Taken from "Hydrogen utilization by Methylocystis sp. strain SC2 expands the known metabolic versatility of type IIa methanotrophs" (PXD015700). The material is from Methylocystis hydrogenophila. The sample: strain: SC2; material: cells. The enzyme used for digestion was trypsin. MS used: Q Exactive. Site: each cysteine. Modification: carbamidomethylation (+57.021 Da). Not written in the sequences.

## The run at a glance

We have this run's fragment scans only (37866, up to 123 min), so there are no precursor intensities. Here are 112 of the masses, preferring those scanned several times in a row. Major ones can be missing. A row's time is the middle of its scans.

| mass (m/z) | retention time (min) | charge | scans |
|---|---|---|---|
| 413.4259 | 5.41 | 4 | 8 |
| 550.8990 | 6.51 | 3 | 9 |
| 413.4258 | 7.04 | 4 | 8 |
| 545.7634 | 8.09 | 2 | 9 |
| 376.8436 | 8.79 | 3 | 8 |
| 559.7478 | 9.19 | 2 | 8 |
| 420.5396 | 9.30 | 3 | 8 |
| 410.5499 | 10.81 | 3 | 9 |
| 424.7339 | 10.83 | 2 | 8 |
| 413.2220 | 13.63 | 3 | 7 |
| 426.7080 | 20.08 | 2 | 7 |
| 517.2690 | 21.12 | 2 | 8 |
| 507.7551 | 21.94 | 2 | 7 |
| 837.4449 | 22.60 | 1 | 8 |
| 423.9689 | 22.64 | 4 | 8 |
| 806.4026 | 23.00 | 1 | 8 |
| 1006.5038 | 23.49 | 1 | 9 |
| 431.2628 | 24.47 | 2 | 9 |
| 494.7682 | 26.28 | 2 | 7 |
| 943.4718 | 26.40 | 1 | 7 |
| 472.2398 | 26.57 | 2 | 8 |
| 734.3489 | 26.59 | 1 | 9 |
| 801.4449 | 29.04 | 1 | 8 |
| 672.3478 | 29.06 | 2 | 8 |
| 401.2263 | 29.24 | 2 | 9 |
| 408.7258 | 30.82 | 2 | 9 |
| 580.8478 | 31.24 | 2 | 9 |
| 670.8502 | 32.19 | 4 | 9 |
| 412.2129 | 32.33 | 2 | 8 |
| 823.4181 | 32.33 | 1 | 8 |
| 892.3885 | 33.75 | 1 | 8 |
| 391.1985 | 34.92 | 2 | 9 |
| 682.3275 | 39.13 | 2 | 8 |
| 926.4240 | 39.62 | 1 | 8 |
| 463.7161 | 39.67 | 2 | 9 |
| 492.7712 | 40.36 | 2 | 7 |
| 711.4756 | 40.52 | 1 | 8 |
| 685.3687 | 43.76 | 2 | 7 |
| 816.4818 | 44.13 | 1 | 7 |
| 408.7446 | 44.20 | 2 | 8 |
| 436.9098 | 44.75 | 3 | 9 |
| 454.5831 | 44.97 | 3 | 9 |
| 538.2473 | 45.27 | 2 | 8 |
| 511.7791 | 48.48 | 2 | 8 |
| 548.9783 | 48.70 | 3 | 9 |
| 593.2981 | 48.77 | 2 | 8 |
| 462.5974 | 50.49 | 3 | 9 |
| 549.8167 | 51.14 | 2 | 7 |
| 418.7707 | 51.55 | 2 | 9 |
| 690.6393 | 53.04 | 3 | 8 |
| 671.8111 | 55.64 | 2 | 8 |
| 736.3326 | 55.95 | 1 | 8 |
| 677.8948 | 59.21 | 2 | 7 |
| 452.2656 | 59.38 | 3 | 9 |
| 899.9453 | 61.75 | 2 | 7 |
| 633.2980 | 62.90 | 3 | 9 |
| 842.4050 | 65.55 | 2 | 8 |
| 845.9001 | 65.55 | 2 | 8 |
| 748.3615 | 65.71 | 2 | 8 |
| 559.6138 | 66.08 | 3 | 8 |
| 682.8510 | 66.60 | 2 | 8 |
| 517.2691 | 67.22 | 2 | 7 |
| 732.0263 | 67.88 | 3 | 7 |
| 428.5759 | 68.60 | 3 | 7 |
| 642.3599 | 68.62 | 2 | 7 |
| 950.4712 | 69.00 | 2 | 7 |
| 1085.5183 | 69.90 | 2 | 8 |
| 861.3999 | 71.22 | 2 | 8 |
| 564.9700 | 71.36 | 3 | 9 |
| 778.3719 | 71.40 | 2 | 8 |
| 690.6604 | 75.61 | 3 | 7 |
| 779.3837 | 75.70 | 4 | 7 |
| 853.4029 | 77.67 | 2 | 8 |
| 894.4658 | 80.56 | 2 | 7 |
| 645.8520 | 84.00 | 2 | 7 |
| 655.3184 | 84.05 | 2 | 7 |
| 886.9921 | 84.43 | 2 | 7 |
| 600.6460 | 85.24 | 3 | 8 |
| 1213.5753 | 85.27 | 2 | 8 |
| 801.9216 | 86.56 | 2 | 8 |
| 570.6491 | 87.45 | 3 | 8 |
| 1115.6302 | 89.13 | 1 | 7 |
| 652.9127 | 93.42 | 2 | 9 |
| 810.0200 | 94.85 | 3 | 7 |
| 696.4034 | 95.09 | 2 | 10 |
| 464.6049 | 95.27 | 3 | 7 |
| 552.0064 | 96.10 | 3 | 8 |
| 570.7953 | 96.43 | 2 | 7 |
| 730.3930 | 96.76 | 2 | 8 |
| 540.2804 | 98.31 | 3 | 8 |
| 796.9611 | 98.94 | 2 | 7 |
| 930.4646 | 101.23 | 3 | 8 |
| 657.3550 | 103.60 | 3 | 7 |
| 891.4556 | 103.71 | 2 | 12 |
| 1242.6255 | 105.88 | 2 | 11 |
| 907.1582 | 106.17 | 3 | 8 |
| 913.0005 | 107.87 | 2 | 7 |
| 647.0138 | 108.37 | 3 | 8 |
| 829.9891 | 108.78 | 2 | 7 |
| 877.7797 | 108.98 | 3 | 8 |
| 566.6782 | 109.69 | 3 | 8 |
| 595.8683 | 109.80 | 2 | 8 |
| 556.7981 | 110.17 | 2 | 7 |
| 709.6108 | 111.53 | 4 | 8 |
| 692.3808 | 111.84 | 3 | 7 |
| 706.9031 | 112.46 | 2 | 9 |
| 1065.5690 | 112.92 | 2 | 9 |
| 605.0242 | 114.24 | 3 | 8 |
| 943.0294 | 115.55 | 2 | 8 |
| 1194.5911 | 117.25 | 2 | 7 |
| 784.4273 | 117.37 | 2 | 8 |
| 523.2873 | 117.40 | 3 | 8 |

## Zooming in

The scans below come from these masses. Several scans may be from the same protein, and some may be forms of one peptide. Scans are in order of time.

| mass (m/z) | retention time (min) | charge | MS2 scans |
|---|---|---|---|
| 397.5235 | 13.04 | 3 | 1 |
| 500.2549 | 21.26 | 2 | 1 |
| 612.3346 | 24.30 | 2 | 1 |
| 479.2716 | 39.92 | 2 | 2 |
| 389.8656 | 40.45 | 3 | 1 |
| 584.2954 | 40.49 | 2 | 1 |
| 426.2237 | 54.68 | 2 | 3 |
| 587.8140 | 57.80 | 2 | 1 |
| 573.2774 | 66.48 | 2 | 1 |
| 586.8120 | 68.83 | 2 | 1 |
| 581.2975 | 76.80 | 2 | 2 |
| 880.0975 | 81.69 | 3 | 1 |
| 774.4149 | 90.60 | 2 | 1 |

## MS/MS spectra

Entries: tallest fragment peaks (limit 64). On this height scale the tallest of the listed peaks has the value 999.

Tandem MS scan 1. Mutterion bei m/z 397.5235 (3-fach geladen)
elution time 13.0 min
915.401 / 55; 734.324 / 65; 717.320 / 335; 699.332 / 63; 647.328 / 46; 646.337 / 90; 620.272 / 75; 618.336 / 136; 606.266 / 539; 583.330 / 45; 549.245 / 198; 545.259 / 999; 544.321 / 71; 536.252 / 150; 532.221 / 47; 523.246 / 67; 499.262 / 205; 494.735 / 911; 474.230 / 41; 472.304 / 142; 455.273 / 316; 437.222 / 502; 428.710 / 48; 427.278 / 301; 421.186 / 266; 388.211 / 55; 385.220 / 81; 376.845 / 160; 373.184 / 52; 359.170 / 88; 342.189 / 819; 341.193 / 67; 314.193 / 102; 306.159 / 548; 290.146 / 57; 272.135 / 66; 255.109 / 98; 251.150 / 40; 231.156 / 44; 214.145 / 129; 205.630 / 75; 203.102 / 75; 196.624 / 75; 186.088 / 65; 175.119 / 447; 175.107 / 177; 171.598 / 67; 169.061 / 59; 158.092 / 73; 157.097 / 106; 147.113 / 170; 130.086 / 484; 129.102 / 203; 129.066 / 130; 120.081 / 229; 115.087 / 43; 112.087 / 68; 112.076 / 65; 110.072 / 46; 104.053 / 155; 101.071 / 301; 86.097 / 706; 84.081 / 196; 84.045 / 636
Peptide call: TTDRPAGAMDR - near certain, 99%
Protein: PRC-barrel domain containing protein (F7D13_00080, A0ABX6EGI2, Methylocystis rosea)
Interpreted peaks:
175.119  y(1) +R
290.146  y(2) +D
421.186  y(3) +M
549.245  y(5) +GA
359.170  y(7)++ +PA
437.222  y(8)++ +R
494.735  y(9)++ +D
545.259  y(10)++ +T
203.102  b(2) +TT
474.230  b(4) +DR
158.092  y(1)-NH3
272.135  y(2)-H2O
532.221  y(5)-NH3
428.710  y(8)-NH3++
536.252  y(10)-H2O++
175.107  a(2)
373.184  internal-TDR
104.053  imm M
112.087  imm R-NH3
Another precursor seems to contribute: RGQIQGQDMR/3 at m/z 396.87, with y(2) 306.159, b(3) 342.189, b(4) 455.273, b(5) 583.330, y(5) 606.266, y(6) 734.324

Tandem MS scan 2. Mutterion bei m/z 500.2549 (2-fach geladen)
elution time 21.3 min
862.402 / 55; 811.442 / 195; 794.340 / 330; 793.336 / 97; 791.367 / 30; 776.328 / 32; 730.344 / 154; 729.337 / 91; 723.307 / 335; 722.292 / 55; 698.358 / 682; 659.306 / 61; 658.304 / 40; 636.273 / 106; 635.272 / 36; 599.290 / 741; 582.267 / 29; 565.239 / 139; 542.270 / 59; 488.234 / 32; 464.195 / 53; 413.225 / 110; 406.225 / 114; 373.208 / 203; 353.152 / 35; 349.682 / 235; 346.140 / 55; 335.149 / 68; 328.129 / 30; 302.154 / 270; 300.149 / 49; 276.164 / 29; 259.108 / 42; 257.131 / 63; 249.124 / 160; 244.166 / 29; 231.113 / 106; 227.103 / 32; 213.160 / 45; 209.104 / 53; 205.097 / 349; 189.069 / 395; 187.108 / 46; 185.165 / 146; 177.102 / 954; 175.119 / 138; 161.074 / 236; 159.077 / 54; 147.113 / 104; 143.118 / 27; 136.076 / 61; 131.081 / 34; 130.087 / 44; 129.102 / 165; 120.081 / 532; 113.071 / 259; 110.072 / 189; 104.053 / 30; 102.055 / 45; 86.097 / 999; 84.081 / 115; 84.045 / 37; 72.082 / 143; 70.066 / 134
Peptide call: GMIVGEHTR - near certain, 99%
Protein: Large ribosomal subunit assembly factor BipA (typA, A0ABX6EGF6, Methylocystis rosea)
Interpreted peaks:
175.119  y(1) +R
276.164  y(2) +T
413.225  y(3) +H
542.270  y(4) +E
599.290  y(5) +G
300.149  y(5)++
698.358  y(6) +V
349.682  y(6)++
811.442  y(7) +I
406.225  y(7)++
189.069  b(2) +GM
302.154  b(3) +I
582.267  y(5)-NH3
161.074  a(2)
185.165  internal-IV-CO
213.160  internal-IV
72.082  imm V
84.045  imm E-H2O
86.097  imm L/I
102.055  imm E
104.053  imm M
110.072  imm H

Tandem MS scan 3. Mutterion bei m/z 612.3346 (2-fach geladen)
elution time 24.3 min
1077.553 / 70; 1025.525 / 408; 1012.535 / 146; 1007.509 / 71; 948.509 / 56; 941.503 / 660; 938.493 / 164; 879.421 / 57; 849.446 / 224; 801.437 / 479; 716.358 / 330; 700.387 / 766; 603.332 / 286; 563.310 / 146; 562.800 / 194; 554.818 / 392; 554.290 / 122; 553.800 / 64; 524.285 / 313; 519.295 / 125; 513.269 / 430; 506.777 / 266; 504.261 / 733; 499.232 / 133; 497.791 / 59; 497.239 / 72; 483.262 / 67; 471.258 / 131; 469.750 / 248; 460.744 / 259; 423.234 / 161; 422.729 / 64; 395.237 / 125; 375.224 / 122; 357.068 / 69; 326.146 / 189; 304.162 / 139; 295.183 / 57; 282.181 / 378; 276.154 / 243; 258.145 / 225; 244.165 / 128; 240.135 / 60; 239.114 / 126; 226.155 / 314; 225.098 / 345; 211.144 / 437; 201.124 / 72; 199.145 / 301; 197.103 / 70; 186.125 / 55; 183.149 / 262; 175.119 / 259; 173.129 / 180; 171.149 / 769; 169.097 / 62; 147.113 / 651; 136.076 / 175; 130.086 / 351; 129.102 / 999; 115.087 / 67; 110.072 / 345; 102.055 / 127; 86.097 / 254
Peptide call: VVSHTPVEVEK - near certain, 99%
Protein: Exodeoxyribonuclease III (xth, A0ABX6ELS5, Methylocystis rosea)
Interpreted peaks:
147.113  y(1) +K
276.154  y(2) +E
375.224  y(3) +V
504.261  y(4) +E
603.332  y(5) +V
700.387  y(6) +P
801.437  y(7) +T
938.493  y(8) +H
469.750  y(8)++
1025.525  y(9) +S
513.269  y(9)++
562.800  y(10)++ +V
199.145  b(2) +VV
423.234  b(4) +SH
524.285  b(5) +T
849.446  b(8) +PVE
948.509  b(9) +V
1077.553  b(10) +E
129.102  y(1)-H2O
130.086  y(1)-NH3
258.145  y(2)-H2O
460.744  y(8)-H2O++
1007.509  y(9)-H2O
553.800  y(10)-H2O++
554.290  y(10)-NH3++
171.149  a(2)
395.237  a(4)
197.103  internal-SH-CO
225.098  internal-SH
239.114  internal-HT
326.146  internal-SHT
102.055  imm E
110.072  imm H

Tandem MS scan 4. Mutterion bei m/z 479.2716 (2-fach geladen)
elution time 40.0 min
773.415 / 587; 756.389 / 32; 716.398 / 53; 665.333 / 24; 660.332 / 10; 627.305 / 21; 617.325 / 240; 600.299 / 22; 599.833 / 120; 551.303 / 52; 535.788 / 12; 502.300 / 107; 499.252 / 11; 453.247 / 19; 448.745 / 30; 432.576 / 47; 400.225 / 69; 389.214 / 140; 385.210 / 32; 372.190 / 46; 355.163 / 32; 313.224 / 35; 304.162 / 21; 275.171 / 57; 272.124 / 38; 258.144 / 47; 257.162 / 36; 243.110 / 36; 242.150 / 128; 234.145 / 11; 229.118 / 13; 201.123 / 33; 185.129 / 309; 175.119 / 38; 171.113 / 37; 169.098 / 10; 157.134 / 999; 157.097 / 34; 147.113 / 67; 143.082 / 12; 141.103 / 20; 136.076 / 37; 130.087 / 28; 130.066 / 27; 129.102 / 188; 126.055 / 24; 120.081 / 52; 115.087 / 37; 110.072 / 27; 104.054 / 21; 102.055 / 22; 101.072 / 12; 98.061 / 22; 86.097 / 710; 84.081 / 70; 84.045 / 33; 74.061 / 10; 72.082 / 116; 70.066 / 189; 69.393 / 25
Peptide call: ALGVDINQK - near certain, 99%
Protein: Parvulin-like PPIase (F7D13_15210, A0ABX6EKK5, Methylocystis rosea)
Interpreted peaks:
147.113  y(1) +K
275.171  y(2) +Q
389.214  y(3) +N
502.300  y(4) +I
617.325  y(5) +D
716.398  y(6) +V
773.415  y(7) +G
185.129  b(2) +AL
242.150  b(3) +G
129.102  y(1)-H2O
130.087  y(1)-NH3
257.162  y(2)-H2O
258.144  y(2)-NH3
372.190  y(3)-NH3
600.299  y(5)-NH3
756.389  y(7)-NH3
157.134  a(2)
157.097  internal-GV
171.113  internal-LG
201.123  internal-DI-CO
229.118  internal-DI
243.110  internal-NQ
272.124  internal-GVD
385.210  internal-LGVD
72.082  imm V
84.045  imm Q-NH3
84.081  imm K-NH3
86.097  imm L/I
101.072  imm Q

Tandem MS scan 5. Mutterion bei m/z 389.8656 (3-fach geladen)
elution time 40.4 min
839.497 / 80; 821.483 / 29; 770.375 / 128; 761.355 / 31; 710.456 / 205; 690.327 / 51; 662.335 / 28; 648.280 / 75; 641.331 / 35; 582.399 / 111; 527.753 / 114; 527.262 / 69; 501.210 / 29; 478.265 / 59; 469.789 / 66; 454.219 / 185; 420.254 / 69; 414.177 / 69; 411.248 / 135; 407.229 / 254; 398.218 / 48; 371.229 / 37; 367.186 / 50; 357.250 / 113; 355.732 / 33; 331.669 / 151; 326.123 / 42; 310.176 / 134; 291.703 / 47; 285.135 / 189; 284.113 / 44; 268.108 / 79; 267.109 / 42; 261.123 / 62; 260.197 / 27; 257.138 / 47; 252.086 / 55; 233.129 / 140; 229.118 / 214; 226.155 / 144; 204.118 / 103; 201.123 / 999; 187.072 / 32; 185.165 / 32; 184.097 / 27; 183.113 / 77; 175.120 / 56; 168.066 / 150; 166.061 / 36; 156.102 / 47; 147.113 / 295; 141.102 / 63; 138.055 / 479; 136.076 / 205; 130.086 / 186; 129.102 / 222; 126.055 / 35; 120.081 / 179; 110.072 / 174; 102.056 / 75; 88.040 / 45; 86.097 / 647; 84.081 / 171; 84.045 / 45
Peptide call: LFHEYAPYK - near certain, 99%
Protein: Large ribosomal subunit assembly factor BipA (typA, A0ABX6EGF6, Methylocystis rosea)
Interpreted peaks:
147.113  y(1) +K
310.176  y(2) +Y
407.229  y(3) +P
204.118  y(3)++
478.265  y(4) +A
641.331  y(5) +Y
770.375  y(6) +E
454.219  y(7)++ +H
527.753  y(8)++ +F
398.218  b(3) +LFH
527.262  b(4) +E
690.327  b(5) +Y
761.355  b(6) +A
129.102  y(1)-H2O
130.086  y(1)-NH3
414.177  internal-FHE
501.210  internal-HEYA
84.045  imm E-H2O
84.081  imm K-NH3
86.097  imm L/I
102.056  imm E
110.072  imm H
120.081  imm F
136.076  imm Y
Another precursor seems to contribute: DLVEGAPKPIK/3 at m/z 389.56, with b(2) 229.118, y(2) 260.197, y(3) 357.250, y(5) 582.399, y(7) 710.456, y(8) 839.497

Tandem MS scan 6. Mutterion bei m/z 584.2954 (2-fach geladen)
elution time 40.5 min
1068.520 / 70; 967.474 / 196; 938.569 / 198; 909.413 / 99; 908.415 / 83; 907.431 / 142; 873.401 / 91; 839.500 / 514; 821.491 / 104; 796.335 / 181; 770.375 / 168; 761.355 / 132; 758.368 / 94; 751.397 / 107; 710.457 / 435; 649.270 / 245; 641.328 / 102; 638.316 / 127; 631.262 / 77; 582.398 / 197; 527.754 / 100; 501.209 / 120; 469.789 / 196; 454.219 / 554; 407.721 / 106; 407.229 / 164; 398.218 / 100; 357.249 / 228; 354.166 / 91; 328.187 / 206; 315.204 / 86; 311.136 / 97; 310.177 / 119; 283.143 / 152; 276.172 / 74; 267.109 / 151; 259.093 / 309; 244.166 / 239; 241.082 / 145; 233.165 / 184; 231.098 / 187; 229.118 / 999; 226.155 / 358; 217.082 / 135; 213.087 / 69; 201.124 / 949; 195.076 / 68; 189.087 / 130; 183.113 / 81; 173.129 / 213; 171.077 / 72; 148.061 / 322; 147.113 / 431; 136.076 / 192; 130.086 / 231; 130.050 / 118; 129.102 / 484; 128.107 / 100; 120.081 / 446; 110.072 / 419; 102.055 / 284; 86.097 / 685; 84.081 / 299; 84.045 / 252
The same neutral mass as scan 5, at another charge and at about the same time. The peaks in common include scan 5's b(6), y(1), y(2), y(3), y(5), y(6), y(7)++ and y(8)++.
Peptide call: LFHEYAPYK - near certain, 99%
Protein: Large ribosomal subunit assembly factor BipA (typA, A0ABX6EGF6, Methylocystis rosea)
Interpreted peaks:
147.113  y(1) +K
310.177  y(2) +Y
407.229  y(3) +P
641.328  y(5) +YA
770.375  y(6) +E
907.431  y(7) +H
454.219  y(7)++
527.754  y(8)++ +F
398.218  b(3) +LFH
761.355  b(6) +EYA
129.102  y(1)-H2O
130.086  y(1)-NH3
233.165  a(2)
501.209  internal-HEYA
84.045  imm E-H2O
84.081  imm K-NH3
86.097  imm L/I
102.055  imm E
110.072  imm H
120.081  imm F
136.076  imm Y
Another precursor seems to contribute: DLVEGAPKPIK/2 at m/z 583.84, with b(2) 229.118, b(3) 328.187, y(3) 357.249, y(5) 582.398, y(7) 710.457, y(8) 839.500, y(9) 938.569

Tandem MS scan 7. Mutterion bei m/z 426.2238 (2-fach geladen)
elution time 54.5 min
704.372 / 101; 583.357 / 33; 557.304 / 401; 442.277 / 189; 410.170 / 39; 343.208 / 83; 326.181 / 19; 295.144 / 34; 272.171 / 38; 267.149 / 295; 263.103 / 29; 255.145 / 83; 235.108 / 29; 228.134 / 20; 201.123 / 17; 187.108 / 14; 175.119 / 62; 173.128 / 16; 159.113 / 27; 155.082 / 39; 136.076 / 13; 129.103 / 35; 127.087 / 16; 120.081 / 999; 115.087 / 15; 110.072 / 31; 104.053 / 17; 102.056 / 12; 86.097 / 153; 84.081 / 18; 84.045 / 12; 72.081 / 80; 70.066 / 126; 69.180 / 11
Peptide call: FFDVAPR - near certain, 99%
Protein: Parvulin-like PPIase (F7D13_15210, A0ABX6EKK5, Methylocystis rosea)
Interpreted peaks:
175.119  y(1) +R
272.171  y(2) +P
343.208  y(3) +A
442.277  y(4) +V
557.304  y(5) +D
704.372  y(6) +F
295.144  b(2) +FF
410.170  b(3) +D
255.145  y(2)-NH3
326.181  y(3)-NH3
267.149  a(2)
235.108  internal-FD-CO
263.103  internal-FD
70.066  imm P
72.081  imm V
120.081  imm F

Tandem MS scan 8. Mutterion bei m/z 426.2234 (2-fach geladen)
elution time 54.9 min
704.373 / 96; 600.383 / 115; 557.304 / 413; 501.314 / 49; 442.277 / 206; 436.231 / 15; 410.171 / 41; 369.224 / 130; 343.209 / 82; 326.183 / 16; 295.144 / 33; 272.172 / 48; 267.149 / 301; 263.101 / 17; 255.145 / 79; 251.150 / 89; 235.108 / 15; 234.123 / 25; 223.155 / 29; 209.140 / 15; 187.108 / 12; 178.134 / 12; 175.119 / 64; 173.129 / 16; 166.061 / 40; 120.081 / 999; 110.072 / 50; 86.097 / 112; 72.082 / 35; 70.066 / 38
The same precursor as scan 7 and at about the same time. Shared peaks include that scan's b(2), b(3), y(1), y(2), y(3), y(4), y(5) and y(6).
Peptide call: FFDVAPR - near certain, 99%
Protein: Parvulin-like PPIase (F7D13_15210, A0ABX6EKK5, Methylocystis rosea)
Interpreted peaks:
175.119  y(1) +R
272.172  y(2) +P
343.209  y(3) +A
442.277  y(4) +V
557.304  y(5) +D
704.373  y(6) +F
295.144  b(2) +FF
410.171  b(3) +D
255.145  y(2)-NH3
326.183  y(3)-NH3
267.149  a(2)
235.108  internal-FD-CO
263.101  internal-FD
70.066  imm P
72.082  imm V
120.081  imm F

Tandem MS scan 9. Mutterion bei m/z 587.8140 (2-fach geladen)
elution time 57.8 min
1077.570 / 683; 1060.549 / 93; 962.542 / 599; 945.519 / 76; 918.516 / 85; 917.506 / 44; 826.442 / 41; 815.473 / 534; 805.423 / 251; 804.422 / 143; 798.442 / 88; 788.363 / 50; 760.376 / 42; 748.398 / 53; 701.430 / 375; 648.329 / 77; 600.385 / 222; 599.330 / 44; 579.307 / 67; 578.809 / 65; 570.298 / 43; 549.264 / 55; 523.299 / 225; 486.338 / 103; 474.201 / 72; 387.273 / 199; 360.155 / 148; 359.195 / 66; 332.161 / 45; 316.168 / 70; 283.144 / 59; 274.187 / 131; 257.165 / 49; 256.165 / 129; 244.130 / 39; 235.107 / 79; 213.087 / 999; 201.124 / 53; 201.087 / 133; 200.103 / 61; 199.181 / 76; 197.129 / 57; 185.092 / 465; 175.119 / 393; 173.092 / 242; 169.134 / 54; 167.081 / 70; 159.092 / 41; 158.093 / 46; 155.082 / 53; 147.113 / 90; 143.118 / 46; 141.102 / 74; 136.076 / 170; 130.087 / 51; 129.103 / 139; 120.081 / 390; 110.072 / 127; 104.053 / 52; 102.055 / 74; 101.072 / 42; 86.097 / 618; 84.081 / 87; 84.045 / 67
Peptide call: PDFNTNVIVR - near certain, 99%
Protein: Parvulin-like PPIase (F7D13_15210, A0ABX6EKK5, Methylocystis rosea)
Interpreted peaks:
175.119  y(1) +R
274.187  y(2) +V
387.273  y(3) +I
486.338  y(4) +V
600.385  y(5) +N
701.430  y(6) +T
815.473  y(7) +N
962.542  y(8) +F
1077.570  y(9) +D
213.087  b(2) +PD
360.155  b(3) +F
474.201  b(4) +N
788.363  b(7) +TNV
158.093  y(1)-NH3
798.442  y(7)-NH3
945.519  y(8)-NH3
1060.549  y(9)-NH3
185.092  a(2)
332.161  a(3)
578.809  precursor-H2O++
579.307  precursor-NH3++
86.097  imm L/I
120.081  imm F

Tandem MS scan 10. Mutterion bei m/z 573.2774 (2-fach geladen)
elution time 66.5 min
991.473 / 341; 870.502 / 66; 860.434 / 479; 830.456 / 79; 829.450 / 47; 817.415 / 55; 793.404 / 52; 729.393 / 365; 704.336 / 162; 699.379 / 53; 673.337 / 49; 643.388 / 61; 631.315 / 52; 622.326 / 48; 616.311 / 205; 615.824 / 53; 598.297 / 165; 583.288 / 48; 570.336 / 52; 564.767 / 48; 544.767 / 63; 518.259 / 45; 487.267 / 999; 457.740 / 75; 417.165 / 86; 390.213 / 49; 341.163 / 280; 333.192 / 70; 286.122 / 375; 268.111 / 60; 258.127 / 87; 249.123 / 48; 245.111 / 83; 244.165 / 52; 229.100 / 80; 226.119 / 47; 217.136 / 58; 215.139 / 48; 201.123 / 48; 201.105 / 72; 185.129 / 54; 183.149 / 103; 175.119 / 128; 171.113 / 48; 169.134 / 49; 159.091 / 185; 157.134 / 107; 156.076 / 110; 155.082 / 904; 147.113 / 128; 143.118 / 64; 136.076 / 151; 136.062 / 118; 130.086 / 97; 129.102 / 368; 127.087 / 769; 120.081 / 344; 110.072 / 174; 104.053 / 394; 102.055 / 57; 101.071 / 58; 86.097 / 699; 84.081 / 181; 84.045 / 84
Peptide call: GPMMIEPGWK - near certain, 99%
Protein: Large ribosomal subunit assembly factor BipA (typA, A0ABX6EGF6, Methylocystis rosea)
Interpreted peaks:
147.113  y(1) +K
333.192  y(2) +W
390.213  y(3) +G
487.267  y(4) +P
616.311  y(5) +E
729.393  y(6) +I
860.434  y(7) +M
991.473  y(8) +M
544.767  y(9)++ +P
155.082  b(2) +GP
286.122  b(3) +M
417.165  b(4) +M
129.102  y(1)-H2O
130.086  y(1)-NH3
598.297  y(5)-H2O
268.111  b(3)-H2O
127.087  a(2)
258.127  a(3)
564.767  precursor-NH3++
201.105  internal-PM-CO
229.100  internal-PM
341.163  internal-PGW
84.045  imm E-H2O
84.081  imm K-NH3
86.097  imm L/I
102.055  imm E
104.053  imm M
159.091  imm W

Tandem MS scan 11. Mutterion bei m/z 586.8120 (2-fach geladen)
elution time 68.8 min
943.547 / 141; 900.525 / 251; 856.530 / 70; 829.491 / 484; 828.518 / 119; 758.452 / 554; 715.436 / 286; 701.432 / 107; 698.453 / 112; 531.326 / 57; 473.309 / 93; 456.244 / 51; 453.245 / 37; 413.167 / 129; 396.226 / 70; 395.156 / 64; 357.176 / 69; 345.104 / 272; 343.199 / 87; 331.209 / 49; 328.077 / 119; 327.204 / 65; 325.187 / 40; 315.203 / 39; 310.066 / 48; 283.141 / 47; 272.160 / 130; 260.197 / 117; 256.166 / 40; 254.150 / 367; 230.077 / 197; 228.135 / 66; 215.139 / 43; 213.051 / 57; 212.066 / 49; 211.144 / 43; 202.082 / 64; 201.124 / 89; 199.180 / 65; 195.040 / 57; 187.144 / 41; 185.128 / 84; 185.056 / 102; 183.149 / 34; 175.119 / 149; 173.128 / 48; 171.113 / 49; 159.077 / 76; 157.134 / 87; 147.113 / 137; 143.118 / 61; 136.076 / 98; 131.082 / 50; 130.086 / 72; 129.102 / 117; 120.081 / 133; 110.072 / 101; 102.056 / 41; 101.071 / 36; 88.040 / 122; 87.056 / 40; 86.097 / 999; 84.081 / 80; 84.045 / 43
Peptide call: DNDLEINVLK - very likely, 95%
Protein: Large ribosomal subunit assembly factor BipA (typA, A0ABX6EGF6, Methylocystis rosea)
Interpreted peaks:
147.113  y(1) +K
260.197  y(2) +L
473.309  y(4) +NV
715.436  y(6) +EI
828.518  y(7) +L
943.547  y(8) +D
230.077  b(2) +DN
345.104  b(3) +D
129.102  y(1)-H2O
130.086  y(1)-NH3
212.066  b(2)-H2O
213.051  b(2)-NH3
328.077  b(3)-NH3
88.040  a(1)
202.082  a(2)
327.204  internal-INV
357.176  internal-EIN
456.244  internal-EINV
84.045  imm E-H2O
84.081  imm K-NH3
86.097  imm L/I
87.056  imm N
102.056  imm E

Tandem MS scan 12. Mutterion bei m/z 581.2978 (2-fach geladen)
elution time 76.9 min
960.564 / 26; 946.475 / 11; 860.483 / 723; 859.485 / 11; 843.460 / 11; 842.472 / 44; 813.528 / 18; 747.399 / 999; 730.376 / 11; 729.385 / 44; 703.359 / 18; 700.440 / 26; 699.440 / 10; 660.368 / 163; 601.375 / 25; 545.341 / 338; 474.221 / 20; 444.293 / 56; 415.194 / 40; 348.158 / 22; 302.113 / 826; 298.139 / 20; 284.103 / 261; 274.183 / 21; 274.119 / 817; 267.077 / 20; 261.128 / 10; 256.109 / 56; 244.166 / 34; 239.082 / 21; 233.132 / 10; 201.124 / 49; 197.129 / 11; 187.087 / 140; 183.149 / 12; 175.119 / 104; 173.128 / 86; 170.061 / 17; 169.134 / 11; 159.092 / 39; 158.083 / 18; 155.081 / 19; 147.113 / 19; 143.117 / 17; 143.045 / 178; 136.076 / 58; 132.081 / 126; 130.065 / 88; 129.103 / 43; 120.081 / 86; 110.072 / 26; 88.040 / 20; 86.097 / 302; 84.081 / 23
Peptide call: DWIVTEGVSR - long shot, 35%
Protein: a variant or close relative of Exodeoxyribonuclease III (xth, A0ABX6ELS5, Methylocystis rosea), if the peptide is right
Interpreted peaks:
175.119  y(1) +R
747.399  y(7)
860.483  y(8) +I
302.113  b(2) +DW
415.194  b(3) +I
729.385  y(7)-H2O
730.376  y(7)-NH3
842.472  y(8)-H2O
843.460  y(8)-NH3
284.103  b(2)-H2O
88.040  a(1)
274.119  a(2)
173.128  internal-VT-CO
201.124  internal-VT
86.097  imm L/I
159.092  imm W

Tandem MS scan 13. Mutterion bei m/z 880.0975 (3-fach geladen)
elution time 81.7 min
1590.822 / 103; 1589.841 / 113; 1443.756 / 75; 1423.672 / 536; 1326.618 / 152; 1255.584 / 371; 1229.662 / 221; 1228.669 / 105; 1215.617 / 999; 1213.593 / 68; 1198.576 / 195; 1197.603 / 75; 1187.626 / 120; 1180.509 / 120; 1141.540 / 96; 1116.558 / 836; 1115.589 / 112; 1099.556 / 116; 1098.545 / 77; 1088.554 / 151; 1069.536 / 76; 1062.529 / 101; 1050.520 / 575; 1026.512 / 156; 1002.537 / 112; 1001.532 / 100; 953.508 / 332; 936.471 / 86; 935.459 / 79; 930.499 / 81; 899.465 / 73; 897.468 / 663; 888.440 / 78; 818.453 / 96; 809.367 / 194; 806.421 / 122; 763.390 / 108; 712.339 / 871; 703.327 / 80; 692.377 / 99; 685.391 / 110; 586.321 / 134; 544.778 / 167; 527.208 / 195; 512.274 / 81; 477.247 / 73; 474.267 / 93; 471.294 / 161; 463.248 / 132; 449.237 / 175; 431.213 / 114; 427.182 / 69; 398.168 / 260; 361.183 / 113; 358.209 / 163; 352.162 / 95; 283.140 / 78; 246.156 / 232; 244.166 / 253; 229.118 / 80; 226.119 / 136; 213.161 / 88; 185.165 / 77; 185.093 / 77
Peptide call: SGPISLHNFYVPAGGDEPDVDINPK - near certain, 99%
Protein: Exodeoxyribonuclease III (xth, A0ABX6ELS5, Methylocystis rosea)
Interpreted peaks:
244.166  y(2) +PK
358.209  y(3) +N
471.294  y(4) +I
586.321  y(5) +D
685.391  y(6) +V
897.468  y(8) +PD
449.237  y(8)++
1026.512  y(9) +E
1141.540  y(10) +D
1255.584  y(12) +GG
1326.618  y(13) +A
1423.672  y(14) +P
712.339  y(14)++
692.377  b(7)
806.421  b(8) +N
477.247  b(9)++ +F
1116.558  b(10) +Y
1215.617  b(11) +V
1098.545  b(10)-H2O
1197.603  b(11)-H2O
1088.554  a(10)
1187.626  a(11)
226.119  internal-PAG
229.118  internal-DI
283.140  internal-PAGG
398.168  internal-PAGGD
427.182  internal-PDVD
527.208  internal-PAGGDE

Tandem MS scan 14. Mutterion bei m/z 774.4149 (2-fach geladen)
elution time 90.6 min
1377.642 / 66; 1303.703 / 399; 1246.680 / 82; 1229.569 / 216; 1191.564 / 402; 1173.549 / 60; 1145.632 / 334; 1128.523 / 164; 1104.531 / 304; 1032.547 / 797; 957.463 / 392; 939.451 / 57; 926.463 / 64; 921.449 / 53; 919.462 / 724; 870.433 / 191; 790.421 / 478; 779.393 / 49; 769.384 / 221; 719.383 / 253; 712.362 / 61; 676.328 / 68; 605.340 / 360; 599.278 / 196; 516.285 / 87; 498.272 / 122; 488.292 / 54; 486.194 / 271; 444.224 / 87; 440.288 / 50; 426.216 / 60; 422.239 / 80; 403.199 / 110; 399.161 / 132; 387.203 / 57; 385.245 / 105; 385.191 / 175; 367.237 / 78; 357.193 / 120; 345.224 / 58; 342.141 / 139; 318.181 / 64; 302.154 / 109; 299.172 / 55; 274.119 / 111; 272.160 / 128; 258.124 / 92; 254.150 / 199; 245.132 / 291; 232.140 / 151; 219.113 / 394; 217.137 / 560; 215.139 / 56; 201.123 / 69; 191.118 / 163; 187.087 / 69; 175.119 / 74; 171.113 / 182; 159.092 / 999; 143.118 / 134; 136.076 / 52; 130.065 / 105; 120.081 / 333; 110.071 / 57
Peptide call: MLGTLLEANPYLGR - near certain, 99%
Protein: Large ribosomal subunit assembly factor BipA (typA, A0ABX6EGF6, Methylocystis rosea)
Interpreted peaks:
175.119  y(1) +R
232.140  y(2) +G
345.224  y(3) +L
605.340  y(5) +PY
719.383  y(6) +N
790.421  y(7) +A
919.462  y(8) +E
1032.547  y(9) +L
1145.632  y(10) +L
1246.680  y(11) +T
1303.703  y(12) +G
245.132  b(2) +ML
302.154  b(3) +G
403.199  b(4) +T
516.285  b(5) +L
387.203  y(7)-NH3++
385.191  b(4)-H2O
498.272  b(5)-H2O
926.463  b(9)-NH3
217.137  a(2)
488.292  a(5)
143.118  internal-LG-CO
171.113  internal-LG
215.139  internal-TL
254.150  internal-LGT-H2O
272.160  internal-LGT
385.245  internal-LGTL
136.076  imm Y

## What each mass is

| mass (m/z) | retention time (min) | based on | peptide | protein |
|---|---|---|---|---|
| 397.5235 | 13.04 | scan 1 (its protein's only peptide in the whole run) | TTDRPAGAMDR | PRC-barrel domain containing protein (A0ABX6EGI2) (rests on one peptide) |
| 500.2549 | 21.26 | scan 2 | GMIVGEHTR | typA |
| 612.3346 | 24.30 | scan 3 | VVSHTPVEVEK | xth |
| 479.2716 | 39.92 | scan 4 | ALGVDINQK | Parvulin-like PPIase (A0ABX6EKK5) |
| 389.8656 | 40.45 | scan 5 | LFHEYAPYK | typA |
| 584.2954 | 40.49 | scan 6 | LFHEYAPYK | typA |
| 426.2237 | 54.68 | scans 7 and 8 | FFDVAPR | Parvulin-like PPIase (A0ABX6EKK5) |
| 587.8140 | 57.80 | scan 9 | PDFNTNVIVR | Parvulin-like PPIase (A0ABX6EKK5) |
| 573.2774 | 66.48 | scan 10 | GPMMIEPGWK | typA |
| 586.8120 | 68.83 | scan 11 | DNDLEINVLK | typA |
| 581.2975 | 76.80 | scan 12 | DWIVTEGVSR (only a guess) | a variant or close relative of xth, if the peptide is right |
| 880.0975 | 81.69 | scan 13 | SGPISLHNFYVPAGGDEPDVDINPK | xth |
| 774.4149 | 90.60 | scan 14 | MLGTLLEANPYLGR | typA |

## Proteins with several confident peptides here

- Scans 2, 5, 6, 10, 11 and 14: 5 peptides of Large ribosomal subunit assembly factor BipA (typA, A0ABX6EGF6, Methylocystis rosea). These scans cover residues 204-217, 467-475, 506-515 and 519-537 of its 606 residues.
- Scans 3 and 13: 2 peptides of Exodeoxyribonuclease III (xth, A0ABX6ELS5, Methylocystis rosea). These scans cover residues 104-128 and 177-187 of its 271 residues. Scan 12 may belong here too.
- Scans 4, 7, 8 and 9: 3 peptides of Parvulin-like PPIase (F7D13_15210, A0ABX6EKK5, Methylocystis rosea). These scans cover residues 542-558 and 615-623 of its 635 residues.